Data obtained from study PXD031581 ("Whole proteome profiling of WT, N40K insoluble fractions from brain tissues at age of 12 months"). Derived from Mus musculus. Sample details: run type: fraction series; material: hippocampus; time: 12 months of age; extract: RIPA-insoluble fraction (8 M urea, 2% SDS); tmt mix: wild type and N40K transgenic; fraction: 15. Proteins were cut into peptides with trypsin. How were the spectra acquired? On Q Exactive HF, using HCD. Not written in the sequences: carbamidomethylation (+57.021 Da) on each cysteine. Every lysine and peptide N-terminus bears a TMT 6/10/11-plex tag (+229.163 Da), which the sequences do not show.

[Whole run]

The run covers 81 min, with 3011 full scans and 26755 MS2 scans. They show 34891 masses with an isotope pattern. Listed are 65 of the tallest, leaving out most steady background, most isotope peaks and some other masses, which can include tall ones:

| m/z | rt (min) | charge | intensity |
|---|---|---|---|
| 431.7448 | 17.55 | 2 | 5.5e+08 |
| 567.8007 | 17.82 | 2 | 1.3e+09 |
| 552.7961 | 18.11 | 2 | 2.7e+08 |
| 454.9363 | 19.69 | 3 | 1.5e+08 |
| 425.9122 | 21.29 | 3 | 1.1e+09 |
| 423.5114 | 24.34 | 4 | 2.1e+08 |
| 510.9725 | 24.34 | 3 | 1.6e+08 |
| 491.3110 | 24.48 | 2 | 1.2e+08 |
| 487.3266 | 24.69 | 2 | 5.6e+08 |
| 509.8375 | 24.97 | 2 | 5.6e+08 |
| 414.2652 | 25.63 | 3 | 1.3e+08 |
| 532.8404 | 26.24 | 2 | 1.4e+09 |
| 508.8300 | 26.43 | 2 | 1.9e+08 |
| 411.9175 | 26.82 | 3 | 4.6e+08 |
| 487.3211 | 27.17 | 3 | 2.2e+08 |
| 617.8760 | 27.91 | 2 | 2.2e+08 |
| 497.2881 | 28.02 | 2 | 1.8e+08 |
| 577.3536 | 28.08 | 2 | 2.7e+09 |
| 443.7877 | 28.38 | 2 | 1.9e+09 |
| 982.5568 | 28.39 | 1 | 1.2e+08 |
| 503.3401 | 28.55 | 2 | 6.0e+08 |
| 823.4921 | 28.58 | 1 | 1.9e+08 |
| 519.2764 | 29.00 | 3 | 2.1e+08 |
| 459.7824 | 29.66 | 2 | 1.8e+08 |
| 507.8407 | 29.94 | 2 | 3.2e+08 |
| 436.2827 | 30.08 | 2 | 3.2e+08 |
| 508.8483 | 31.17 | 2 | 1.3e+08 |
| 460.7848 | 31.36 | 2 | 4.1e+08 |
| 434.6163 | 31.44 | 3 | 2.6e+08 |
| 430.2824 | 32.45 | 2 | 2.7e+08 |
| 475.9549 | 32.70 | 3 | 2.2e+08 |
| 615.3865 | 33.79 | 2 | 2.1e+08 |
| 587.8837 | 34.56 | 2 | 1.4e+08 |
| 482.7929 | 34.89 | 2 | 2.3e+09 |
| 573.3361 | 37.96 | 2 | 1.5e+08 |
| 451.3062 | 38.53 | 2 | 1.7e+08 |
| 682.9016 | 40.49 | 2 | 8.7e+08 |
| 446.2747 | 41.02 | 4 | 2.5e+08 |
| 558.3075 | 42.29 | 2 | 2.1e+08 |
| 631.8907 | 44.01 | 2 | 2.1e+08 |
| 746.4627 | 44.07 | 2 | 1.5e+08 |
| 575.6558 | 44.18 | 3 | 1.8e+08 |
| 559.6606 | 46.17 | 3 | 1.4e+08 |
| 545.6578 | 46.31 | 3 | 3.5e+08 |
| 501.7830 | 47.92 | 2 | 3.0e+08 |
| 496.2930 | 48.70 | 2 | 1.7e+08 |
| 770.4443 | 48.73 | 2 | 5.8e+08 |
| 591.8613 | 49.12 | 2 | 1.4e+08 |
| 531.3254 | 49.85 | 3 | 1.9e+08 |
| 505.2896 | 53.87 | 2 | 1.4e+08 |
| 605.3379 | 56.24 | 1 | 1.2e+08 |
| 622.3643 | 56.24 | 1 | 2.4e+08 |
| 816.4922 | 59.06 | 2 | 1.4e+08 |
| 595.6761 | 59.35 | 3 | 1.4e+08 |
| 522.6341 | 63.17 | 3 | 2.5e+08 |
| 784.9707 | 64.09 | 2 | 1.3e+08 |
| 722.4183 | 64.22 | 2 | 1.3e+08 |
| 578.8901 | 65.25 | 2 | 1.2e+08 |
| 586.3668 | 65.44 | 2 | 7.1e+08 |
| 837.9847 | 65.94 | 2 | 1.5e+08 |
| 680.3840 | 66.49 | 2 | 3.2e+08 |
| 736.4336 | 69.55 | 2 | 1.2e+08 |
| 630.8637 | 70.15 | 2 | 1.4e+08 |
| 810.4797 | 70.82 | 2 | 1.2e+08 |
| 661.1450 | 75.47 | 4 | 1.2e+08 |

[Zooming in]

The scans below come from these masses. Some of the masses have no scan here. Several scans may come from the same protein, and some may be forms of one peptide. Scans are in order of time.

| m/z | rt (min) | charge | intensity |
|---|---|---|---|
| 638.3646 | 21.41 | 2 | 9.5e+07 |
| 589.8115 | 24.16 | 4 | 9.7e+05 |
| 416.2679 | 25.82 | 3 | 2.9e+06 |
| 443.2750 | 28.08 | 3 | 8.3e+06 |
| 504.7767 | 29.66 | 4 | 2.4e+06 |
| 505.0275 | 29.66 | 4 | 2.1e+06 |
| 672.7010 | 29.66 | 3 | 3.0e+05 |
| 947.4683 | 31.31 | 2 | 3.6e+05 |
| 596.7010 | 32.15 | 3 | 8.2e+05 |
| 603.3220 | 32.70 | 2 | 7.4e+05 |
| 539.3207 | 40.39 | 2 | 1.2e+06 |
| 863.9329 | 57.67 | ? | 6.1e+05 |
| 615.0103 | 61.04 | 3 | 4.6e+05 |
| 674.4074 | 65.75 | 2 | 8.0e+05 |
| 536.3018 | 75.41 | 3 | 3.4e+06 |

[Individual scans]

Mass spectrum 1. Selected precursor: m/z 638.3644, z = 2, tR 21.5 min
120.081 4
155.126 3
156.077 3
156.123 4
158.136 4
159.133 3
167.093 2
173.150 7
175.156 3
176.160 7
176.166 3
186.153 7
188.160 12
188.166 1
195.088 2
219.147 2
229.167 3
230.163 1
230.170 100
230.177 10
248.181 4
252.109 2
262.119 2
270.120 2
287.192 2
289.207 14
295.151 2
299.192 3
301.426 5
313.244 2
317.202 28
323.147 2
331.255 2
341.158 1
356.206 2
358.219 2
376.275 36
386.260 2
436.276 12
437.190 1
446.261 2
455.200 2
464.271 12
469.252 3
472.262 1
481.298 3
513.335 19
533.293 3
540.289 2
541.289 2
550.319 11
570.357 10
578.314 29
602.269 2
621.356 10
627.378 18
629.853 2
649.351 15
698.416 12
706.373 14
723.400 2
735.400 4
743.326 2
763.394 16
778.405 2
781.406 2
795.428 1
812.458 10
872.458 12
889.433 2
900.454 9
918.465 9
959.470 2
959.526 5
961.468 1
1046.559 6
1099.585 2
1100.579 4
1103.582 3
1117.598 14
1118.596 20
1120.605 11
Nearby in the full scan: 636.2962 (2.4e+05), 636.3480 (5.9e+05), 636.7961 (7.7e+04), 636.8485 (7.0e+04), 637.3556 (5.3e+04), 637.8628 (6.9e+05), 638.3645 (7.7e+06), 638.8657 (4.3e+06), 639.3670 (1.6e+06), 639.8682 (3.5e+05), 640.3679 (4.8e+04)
Best candidate: SFNAGGHK
Confidence: near certain
From: Non-selective voltage-gated ion channel VDAC2 (Vdac2, Q60930)
Peak labels: Imm-F 120.08, GH-CO internal 167.09, GH internal 195.09, tag ion 230.17, GGH internal 252.11, FN internal 262.12, a1 289.21, b1 317.20, AGGH internal 323.15, y1 376.28, a2 436.28, b2-H2O 446.26, b2 464.27, y2 513.34, a3 550.32, y3 570.36, b3 578.31, a4 621.36, y4 627.38, parent-NH3++ 629.85, b4 649.35, y5 698.42, b5 706.37, a6 735.40, b6 763.39, y6-NH3 795.43, y6 812.46, a7 872.46, b7 900.45, y7 959.53

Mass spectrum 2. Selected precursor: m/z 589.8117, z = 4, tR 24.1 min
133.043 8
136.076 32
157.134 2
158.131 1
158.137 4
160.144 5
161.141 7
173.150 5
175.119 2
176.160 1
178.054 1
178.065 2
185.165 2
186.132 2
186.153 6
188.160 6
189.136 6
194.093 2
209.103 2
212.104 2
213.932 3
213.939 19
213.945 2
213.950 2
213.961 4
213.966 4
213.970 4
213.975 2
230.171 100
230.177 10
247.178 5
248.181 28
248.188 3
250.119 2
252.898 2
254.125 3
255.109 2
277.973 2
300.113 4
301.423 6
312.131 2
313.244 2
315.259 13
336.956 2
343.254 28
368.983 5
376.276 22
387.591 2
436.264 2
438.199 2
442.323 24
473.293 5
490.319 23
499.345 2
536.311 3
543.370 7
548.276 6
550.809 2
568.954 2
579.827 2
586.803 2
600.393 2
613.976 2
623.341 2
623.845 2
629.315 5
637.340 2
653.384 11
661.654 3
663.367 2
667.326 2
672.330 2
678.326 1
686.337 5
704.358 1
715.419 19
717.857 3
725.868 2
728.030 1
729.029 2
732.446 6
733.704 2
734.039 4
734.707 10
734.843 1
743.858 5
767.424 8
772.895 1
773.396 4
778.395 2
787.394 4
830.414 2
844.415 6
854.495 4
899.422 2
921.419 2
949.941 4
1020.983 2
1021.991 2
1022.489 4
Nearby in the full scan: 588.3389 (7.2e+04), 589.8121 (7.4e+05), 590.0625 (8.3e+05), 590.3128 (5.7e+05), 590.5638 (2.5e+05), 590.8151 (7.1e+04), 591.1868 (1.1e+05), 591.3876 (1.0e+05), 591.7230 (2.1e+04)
Best candidate: LVTGDRNNSSCRNYNK
Confidence: near certain
From: Gap junction alpha-1 protein (Gja1, P23242)
Peak labels: Imm-C(cam) 133.04, Imm-Y 136.08, tag ion 230.17, a1 315.26, b1 343.25, y1 376.28, b6++ 436.26, b2 442.32, y2-NH3 473.29, y2 490.32, b3 543.37, b4 600.39, y8++ 629.32, b10++ 637.34, y3 653.38, y9++ 686.34, b5 715.42, y10-NH3++ 734.84, y4 767.42, b6-NH3 854.50

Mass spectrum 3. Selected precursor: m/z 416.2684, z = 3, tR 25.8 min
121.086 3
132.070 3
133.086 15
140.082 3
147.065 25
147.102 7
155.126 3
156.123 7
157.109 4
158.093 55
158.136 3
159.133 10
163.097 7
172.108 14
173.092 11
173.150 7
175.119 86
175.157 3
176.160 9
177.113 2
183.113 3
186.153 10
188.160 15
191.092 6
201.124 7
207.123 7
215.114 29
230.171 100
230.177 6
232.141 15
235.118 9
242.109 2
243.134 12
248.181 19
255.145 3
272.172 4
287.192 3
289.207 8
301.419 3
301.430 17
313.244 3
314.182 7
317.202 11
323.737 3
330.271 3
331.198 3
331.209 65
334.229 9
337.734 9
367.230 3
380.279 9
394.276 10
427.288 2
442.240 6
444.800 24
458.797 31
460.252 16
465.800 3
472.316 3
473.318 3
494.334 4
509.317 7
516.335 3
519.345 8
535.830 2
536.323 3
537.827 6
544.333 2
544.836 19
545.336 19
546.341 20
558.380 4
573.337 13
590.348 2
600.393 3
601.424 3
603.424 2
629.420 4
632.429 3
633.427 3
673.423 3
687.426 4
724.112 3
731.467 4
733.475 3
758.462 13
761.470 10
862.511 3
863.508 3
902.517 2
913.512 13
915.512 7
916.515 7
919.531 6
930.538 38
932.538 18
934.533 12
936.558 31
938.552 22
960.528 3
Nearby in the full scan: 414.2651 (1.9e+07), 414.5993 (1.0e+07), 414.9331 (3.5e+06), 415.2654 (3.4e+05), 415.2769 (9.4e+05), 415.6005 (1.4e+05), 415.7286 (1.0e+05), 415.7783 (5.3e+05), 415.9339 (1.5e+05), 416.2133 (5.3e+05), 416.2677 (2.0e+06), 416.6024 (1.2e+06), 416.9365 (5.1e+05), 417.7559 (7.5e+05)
Best candidate: SKLEVGR
Confidence: near certain
From: Protein BUD31 homolog (Bud31, Q6PGH1)
Peak labels: y1-H2O 157.11, y1-NH3 158.09, y1 175.12, y2-NH3 215.11, tag ion 230.17, y2 232.14, a1 289.21, y3-NH3 314.18, b1 317.20, y3 331.21, b2++ 337.73, b3++ 394.28, y4-H2O 442.24, b4++ 458.80, y4 460.25, y6++ 465.80, y5 573.34, KLE internal 600.39

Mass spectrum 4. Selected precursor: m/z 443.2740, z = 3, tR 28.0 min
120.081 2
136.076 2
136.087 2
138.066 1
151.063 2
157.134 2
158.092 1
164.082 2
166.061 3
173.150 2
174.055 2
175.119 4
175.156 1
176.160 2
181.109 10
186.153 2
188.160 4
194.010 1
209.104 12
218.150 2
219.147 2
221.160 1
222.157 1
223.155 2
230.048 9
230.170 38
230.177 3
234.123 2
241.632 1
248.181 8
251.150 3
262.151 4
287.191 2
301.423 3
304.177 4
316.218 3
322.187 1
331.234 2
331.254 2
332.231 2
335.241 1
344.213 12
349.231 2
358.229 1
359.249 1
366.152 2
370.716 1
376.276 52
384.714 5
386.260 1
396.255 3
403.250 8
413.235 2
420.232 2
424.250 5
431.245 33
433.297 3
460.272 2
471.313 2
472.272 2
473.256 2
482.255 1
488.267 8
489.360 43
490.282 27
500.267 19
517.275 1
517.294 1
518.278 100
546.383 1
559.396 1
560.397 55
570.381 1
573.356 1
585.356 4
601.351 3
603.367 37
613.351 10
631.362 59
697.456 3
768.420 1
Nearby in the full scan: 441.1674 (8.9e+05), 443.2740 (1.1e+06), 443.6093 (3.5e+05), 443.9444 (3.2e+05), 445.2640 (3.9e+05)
Best candidate: NSSLHALK
Confidence: near certain
From: Sorbin and SH3 domain-containing protein 2 (Sorbs2, Q3UTJ2)
Peak labels: HA-CO internal 181.11, HA internal 209.10, LH-CO internal 223.16, tag ion 230.17, LH internal 251.15, a1 316.22, LHA internal 322.19, b1 344.21, y4++ 349.23, y1-NH3 359.25, y1 376.28, b5++ 384.71, a2 403.25, b2-H2O 413.24, b6++ 420.23, b2 431.25, y2 489.36, a3 490.28, b3-H2O 500.27, b3 518.28, y3 560.40, a4 603.37, b4-H2O 613.35, b4 631.36, y4 697.46, b5 768.42

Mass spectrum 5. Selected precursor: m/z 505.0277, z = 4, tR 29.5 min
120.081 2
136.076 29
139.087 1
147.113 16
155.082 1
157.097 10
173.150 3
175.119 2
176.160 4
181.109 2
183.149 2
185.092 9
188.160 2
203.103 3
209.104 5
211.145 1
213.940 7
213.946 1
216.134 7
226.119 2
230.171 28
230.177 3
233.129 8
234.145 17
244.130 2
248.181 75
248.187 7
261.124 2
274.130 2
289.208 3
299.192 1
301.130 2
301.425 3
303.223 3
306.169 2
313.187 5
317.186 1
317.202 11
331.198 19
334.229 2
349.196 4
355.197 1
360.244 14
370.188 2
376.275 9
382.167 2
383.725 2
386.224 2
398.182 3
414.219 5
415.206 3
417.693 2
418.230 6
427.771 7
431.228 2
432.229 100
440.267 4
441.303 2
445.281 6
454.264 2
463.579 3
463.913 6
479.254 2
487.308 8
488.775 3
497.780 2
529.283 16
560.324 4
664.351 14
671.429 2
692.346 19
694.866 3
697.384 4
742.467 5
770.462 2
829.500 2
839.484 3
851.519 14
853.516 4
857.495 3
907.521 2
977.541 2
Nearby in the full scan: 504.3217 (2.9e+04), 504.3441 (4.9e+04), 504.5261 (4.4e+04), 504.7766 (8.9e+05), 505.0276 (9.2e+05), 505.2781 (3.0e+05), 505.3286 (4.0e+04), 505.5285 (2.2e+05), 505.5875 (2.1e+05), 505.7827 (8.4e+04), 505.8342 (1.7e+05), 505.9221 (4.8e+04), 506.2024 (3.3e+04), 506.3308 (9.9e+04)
Best candidate: SDPYHATTGPLSPSK picked at isotope +1
Confidence: likely
From: Gap junction alpha-1 protein (Gja1, P23242), if the peptide is right
Peak labels: Imm-Y 136.08, tag ion 230.17, a1 289.21, b1 317.20, GPLS internal 355.20, y1 376.28, PYH internal 398.18, b2-H2O 414.22, b5++ 415.21, b2 432.23, b3 529.28, a4 664.35, b4 692.35, y5-H2O 742.47

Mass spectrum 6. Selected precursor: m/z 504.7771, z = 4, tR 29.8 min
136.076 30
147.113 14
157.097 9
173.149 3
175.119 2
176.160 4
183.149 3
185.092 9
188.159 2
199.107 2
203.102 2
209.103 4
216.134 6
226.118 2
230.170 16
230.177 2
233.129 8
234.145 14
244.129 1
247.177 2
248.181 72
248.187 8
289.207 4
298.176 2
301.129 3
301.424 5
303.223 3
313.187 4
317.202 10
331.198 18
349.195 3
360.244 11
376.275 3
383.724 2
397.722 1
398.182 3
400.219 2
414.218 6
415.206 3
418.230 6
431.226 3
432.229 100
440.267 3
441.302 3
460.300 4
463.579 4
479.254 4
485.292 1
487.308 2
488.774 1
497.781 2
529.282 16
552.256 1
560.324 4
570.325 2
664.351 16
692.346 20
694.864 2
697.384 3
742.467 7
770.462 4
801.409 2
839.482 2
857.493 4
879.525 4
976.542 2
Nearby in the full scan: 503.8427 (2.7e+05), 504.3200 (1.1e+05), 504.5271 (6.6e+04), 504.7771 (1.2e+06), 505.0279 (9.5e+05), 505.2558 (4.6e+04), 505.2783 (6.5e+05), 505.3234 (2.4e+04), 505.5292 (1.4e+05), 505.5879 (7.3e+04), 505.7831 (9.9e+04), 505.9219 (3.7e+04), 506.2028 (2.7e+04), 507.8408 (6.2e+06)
Best candidate: SDPYHATTGPLSPSK
Confidence: very likely
From: Gap junction alpha-1 protein (Gja1, P23242)
Peak labels: Imm-Y 136.08, tag ion 230.17, a1 289.21, PLS internal 298.18, b1 317.20, y1 376.28, PYH internal 398.18, b2-H2O 414.22, b5++ 415.21, b2 432.23, b3 529.28, a4 664.35, b4 692.35, y5-H2O 742.47

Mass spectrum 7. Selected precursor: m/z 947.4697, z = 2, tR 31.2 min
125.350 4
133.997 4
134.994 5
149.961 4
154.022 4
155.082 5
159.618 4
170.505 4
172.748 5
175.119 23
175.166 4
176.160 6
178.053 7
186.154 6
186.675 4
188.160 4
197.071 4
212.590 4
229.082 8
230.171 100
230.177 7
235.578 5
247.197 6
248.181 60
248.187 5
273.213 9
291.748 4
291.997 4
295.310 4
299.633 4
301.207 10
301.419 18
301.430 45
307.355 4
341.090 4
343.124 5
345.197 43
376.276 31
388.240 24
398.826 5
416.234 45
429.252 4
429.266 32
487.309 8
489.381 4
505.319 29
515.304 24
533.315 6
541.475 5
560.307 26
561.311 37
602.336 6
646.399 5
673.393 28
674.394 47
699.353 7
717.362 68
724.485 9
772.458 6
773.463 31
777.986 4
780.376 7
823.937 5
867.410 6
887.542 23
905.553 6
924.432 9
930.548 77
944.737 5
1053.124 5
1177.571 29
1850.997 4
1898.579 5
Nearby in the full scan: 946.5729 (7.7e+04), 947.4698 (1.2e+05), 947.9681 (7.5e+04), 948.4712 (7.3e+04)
Best candidate: DAVSDPGVGSCDEK
Confidence: near certain
From: SANT and BTB domain regulator of class switch recombination (Sanbr, Q68FF0)
Peak labels: tag ion 230.17, b1 345.20, y1 376.28, a2 388.24, b2 416.23, a3 487.31, y2 505.32, b3 515.30, b4 602.34, b5-H2O 699.35, b5 717.36, y4 780.38, y5 867.41, y6 924.43, y9 1177.57

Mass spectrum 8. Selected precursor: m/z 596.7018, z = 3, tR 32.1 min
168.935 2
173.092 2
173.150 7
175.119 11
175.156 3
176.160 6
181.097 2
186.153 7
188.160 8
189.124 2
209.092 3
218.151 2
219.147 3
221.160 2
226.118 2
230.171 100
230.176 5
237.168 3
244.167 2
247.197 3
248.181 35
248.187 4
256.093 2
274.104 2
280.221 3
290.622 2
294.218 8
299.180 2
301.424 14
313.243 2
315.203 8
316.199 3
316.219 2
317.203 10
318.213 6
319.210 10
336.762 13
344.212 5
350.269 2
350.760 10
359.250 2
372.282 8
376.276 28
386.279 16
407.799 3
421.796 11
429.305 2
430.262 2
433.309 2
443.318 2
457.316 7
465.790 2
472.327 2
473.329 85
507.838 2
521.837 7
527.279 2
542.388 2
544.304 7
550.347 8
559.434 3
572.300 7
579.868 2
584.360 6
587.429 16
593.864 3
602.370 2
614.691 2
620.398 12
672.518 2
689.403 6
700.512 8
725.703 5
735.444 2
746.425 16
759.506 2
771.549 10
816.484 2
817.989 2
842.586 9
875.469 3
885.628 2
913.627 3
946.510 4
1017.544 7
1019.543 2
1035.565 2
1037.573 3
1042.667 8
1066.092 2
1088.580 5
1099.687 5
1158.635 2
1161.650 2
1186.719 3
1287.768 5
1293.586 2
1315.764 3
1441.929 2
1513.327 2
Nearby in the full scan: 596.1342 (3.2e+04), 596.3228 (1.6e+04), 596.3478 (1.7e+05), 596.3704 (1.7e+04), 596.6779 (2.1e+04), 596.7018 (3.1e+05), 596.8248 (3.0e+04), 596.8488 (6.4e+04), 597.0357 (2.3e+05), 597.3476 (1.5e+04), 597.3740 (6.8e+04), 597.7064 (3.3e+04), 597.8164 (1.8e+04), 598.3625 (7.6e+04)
Best candidate: KLAAAEGSEPK
Confidence: near certain
From: Protein phosphatase inhibitor 2 (Ppp1r2, Q9DCL8)
Peak labels: tag ion 230.17, y2++ 237.17, EGS-H2O internal 256.09, EGS internal 274.10, b1++ 294.22, b2++ 350.76, y1-NH3 359.25, y1 376.28, b3++ 386.28, b4++ 421.80, b5++ 457.32, y2 473.33, b6++ 521.84, b7++ 550.35, a1 559.43, y3-H2O 584.36, b1 587.43, b8++ 593.86, y3 602.37, a2 672.52, y4 689.40, b2 700.51, y5 746.43, b3 771.55, b4 842.59, y6 875.47, a5 885.63, b5 913.63, y7 946.51, y8 1017.54, b6 1042.67, y9 1088.58, b7 1099.69, b8 1186.72, a9 1287.77, b9 1315.76

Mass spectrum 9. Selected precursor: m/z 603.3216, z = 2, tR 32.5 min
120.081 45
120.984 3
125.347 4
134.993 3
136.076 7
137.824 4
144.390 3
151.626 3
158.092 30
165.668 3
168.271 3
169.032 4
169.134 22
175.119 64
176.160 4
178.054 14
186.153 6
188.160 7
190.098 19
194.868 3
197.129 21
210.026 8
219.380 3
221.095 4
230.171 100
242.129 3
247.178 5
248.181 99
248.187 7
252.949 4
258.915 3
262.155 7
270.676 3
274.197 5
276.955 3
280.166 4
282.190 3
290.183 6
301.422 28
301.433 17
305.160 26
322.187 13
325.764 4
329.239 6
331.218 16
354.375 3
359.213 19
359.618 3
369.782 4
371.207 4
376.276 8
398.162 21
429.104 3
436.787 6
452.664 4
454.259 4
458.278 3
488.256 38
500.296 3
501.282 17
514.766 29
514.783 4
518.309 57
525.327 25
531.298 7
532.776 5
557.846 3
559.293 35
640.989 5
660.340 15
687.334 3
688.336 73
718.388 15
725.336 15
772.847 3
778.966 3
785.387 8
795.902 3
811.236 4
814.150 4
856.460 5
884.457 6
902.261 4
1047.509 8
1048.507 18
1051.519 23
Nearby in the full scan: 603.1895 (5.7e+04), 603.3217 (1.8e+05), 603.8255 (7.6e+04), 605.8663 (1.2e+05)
Best candidate: EEAEPVFR
Confidence: near certain
From: Glutamate receptor ionotropic, NMDA 2D (Grin2d, Q03391)
Peak labels: Imm-F 120.08, y1-NH3 158.09, y1 175.12, tag ion 230.17, y2-NH3 305.16, y2 322.19, a1 331.22, b1 359.21, b2 488.26, y4-H2O 500.30, y4-NH3 501.28, y4 518.31, a3 531.30, b3 559.29, a4 660.34, b4 688.34, y6 718.39, b5 785.39, a6 856.46, b6 884.46

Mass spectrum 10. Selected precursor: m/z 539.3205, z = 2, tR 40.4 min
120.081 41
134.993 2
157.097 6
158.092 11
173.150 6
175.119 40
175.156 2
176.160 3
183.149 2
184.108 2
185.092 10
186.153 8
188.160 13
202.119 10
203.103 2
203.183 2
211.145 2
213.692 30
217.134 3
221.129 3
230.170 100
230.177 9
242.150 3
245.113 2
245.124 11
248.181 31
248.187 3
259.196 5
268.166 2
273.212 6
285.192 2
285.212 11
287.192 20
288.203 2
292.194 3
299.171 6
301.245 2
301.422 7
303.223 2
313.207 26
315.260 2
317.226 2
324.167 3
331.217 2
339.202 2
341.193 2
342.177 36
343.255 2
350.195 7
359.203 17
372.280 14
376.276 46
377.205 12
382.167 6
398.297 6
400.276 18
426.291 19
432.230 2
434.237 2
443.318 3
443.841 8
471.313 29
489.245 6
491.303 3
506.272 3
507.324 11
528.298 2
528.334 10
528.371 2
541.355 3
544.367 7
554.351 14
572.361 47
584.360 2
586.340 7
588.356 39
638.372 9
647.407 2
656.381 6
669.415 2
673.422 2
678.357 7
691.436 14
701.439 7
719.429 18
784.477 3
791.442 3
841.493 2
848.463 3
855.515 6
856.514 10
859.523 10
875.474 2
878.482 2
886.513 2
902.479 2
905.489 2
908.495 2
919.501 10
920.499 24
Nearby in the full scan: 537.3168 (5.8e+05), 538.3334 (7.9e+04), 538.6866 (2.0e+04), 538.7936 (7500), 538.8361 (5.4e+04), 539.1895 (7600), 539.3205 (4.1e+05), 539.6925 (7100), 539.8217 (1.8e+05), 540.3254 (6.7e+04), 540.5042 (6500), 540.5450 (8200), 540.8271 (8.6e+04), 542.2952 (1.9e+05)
Best candidate: GLATFPSR
Confidence: very likely
From: Transcription factor Gibbin (Ahdc1, Q6PAL7)
Peak labels: Imm-F 120.08, y1-NH3 158.09, y1 175.12, tag ion 230.17, y2-NH3 245.12, a1 259.20, b1 287.19, y3-H2O 341.19, y3-NH3 342.18, y3 359.20, a2 372.28, b2 400.28, a3 443.32, b3 471.31, y4-NH3 489.25, y4 506.27, a4 544.37, b4-H2O 554.35, b4 572.36, y6 678.36, a5 691.44, b5 719.43, y7 791.44

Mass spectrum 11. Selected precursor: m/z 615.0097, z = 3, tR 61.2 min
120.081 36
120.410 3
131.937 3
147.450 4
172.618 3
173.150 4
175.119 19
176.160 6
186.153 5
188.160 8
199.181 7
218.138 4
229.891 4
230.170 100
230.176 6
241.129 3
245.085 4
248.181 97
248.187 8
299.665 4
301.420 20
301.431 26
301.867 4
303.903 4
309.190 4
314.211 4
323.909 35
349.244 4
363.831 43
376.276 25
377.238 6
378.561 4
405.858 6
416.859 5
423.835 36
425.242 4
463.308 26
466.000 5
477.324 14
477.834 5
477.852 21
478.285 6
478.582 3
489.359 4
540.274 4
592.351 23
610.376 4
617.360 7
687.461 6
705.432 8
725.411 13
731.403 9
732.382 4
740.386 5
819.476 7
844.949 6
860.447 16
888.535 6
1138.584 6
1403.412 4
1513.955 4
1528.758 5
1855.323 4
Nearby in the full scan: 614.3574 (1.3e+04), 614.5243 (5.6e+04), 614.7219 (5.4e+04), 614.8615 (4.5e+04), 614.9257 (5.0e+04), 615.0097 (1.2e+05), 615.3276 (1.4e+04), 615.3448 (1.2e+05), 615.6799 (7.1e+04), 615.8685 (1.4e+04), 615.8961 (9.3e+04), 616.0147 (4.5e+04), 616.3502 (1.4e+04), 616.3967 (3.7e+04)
Best candidate: FTRNEFNLESK
Confidence: near certain
From: Ras-related protein Rab-11B (Rab11b, P46638) (or a close relative)
Peak labels: Imm-F 120.08, tag ion 230.17, a1 349.24, y1 376.28, b1 377.24, y2 463.31, b2 478.29, y3 592.35, b3-NH3 617.36, y4 705.43, b4-NH3 731.40, y5 819.48, b5-NH3 860.45, b7 1138.58

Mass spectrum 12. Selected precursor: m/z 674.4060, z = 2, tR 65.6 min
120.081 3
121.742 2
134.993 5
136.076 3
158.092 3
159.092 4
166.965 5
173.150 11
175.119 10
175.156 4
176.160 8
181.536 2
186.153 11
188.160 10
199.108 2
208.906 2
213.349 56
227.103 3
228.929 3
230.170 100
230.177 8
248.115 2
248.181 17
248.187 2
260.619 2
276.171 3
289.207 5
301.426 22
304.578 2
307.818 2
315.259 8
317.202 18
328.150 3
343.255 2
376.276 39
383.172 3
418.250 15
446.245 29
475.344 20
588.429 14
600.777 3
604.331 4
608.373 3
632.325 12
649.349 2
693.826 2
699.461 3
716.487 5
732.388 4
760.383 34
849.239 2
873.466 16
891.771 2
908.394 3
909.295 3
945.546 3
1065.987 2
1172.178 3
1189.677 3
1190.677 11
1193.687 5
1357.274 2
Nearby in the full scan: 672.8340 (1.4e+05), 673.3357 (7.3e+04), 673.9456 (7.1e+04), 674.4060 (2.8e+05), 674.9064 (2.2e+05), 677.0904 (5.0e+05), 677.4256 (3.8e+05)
Best candidate: SEWQLVK
Confidence: near certain
From: VPS10 domain-containing receptor SorCS3 (Sorcs3, Q8VI51) (or a close relative)
Peak labels: Imm-W 159.09, tag ion 230.17, a1 289.21, b1 317.20, y1 376.28, a2 418.25, b2 446.25, y2 475.34, y3 588.43, a3 604.33, b3 632.33, y4-NH3 699.46, y4 716.49, a4 732.39, b4 760.38, b5 873.47

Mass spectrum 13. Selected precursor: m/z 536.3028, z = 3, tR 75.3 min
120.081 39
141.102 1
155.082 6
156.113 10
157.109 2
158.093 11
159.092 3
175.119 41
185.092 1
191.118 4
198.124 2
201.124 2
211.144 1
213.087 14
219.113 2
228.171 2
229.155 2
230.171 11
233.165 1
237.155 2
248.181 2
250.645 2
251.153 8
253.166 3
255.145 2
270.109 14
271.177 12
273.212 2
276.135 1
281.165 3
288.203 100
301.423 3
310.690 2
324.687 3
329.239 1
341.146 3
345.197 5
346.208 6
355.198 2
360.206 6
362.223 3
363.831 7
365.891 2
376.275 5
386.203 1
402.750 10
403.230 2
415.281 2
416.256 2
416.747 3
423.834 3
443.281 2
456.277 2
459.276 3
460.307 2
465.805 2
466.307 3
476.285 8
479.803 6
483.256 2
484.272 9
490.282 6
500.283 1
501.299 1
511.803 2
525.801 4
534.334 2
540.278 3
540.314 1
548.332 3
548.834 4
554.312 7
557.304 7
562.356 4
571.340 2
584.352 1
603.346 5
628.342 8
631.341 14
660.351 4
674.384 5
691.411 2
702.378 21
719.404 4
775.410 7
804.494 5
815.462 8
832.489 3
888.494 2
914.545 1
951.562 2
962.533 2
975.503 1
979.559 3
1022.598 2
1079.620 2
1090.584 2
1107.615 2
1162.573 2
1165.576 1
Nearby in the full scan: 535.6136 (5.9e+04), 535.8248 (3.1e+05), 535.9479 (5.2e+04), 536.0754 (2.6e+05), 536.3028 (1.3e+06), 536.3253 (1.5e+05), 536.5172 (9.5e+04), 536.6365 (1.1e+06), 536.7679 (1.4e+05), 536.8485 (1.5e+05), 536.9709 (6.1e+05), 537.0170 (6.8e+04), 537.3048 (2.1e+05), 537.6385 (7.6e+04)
Best candidate: DRFAIFAGPDLR
Confidence: near certain
From: Netrin-G2 (Ntng2, Q8R4F1)
Peak labels: Imm-F 120.08, GP internal 155.08, y1-H2O 157.11, y1-NH3 158.09, y1 175.12, PD-CO internal 185.09, FA-CO internal 191.12, PD internal 213.09, FA internal 219.11, tag ion 230.17, y4++ 250.65, b2++ 251.15, GPD internal 270.11, y2-NH3 271.18, FAG internal 276.14, y2 288.20, b3++ 324.69, AGPD internal 341.15, b1 345.20, b4++ 360.21, y3-NH3 386.20, y3 403.23, b5++ 416.75, y4-NH3 483.26, b2-NH3 484.27, b6++ 490.28, y4 500.28, b2 501.30, b7++ 525.80, y5-NH3 540.28, b8++ 554.31, y5 557.30, y6 628.34, b3-NH3 631.34, b10++ 660.35, a4 691.41, b4-NH3 702.38, b4 719.40, y7 775.41, a5 804.49, b5-NH3 815.46, b5 832.49, y8 888.49, a6 951.56, b6-NH3 962.53, b6 979.56, a8 1079.62, b8-NH3 1090.58, b8 1107.62

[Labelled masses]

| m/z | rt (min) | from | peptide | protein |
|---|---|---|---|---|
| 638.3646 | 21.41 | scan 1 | SFNAGGHK | Vdac2 |
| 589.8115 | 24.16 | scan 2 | LVTGDRNNSSCRNYNK | Gja1 |
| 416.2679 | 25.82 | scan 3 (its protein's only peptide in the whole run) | SKLEVGR | Bud31 (rests on one peptide) |
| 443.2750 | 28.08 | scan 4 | NSSLHALK | Sorbs2 |
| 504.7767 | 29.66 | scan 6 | SDPYHATTGPLSPSK | Gja1 |
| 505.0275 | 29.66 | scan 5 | SDPYHATTGPLSPSK picked at isotope +1 (uncertain) | Gja1, if the peptide is right |
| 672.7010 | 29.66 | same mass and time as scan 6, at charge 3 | SDPYHATTGPLSPSK | Gja1 |
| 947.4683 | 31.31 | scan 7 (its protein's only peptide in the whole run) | DAVSDPGVGSCDEK | Sanbr (rests on one peptide) |
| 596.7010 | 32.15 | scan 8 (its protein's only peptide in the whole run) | KLAAAEGSEPK | Ppp1r2 (rests on one peptide) |
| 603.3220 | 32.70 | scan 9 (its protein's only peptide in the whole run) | EEAEPVFR | Grin2d (rests on one peptide) |
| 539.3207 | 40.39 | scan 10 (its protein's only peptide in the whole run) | GLATFPSR | Ahdc1 (rests on one peptide) |
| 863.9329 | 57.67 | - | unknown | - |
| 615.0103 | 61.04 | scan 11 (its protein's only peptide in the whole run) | FTRNEFNLESK | Rab11b (or a close relative) (rests on one peptide) |
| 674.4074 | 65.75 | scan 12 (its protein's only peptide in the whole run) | SEWQLVK | Sorcs3 (or a close relative) (rests on one peptide) |
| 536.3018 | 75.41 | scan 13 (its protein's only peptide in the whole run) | DRFAIFAGPDLR | Ntng2 (rests on one peptide) |

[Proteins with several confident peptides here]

- Scans 2 and 6: 2 peptides of Gap junction alpha-1 protein (Gja1, P23242). These scans cover residues 244-258 and 288-303 of its 382 residues. Scan 5 may belong here too.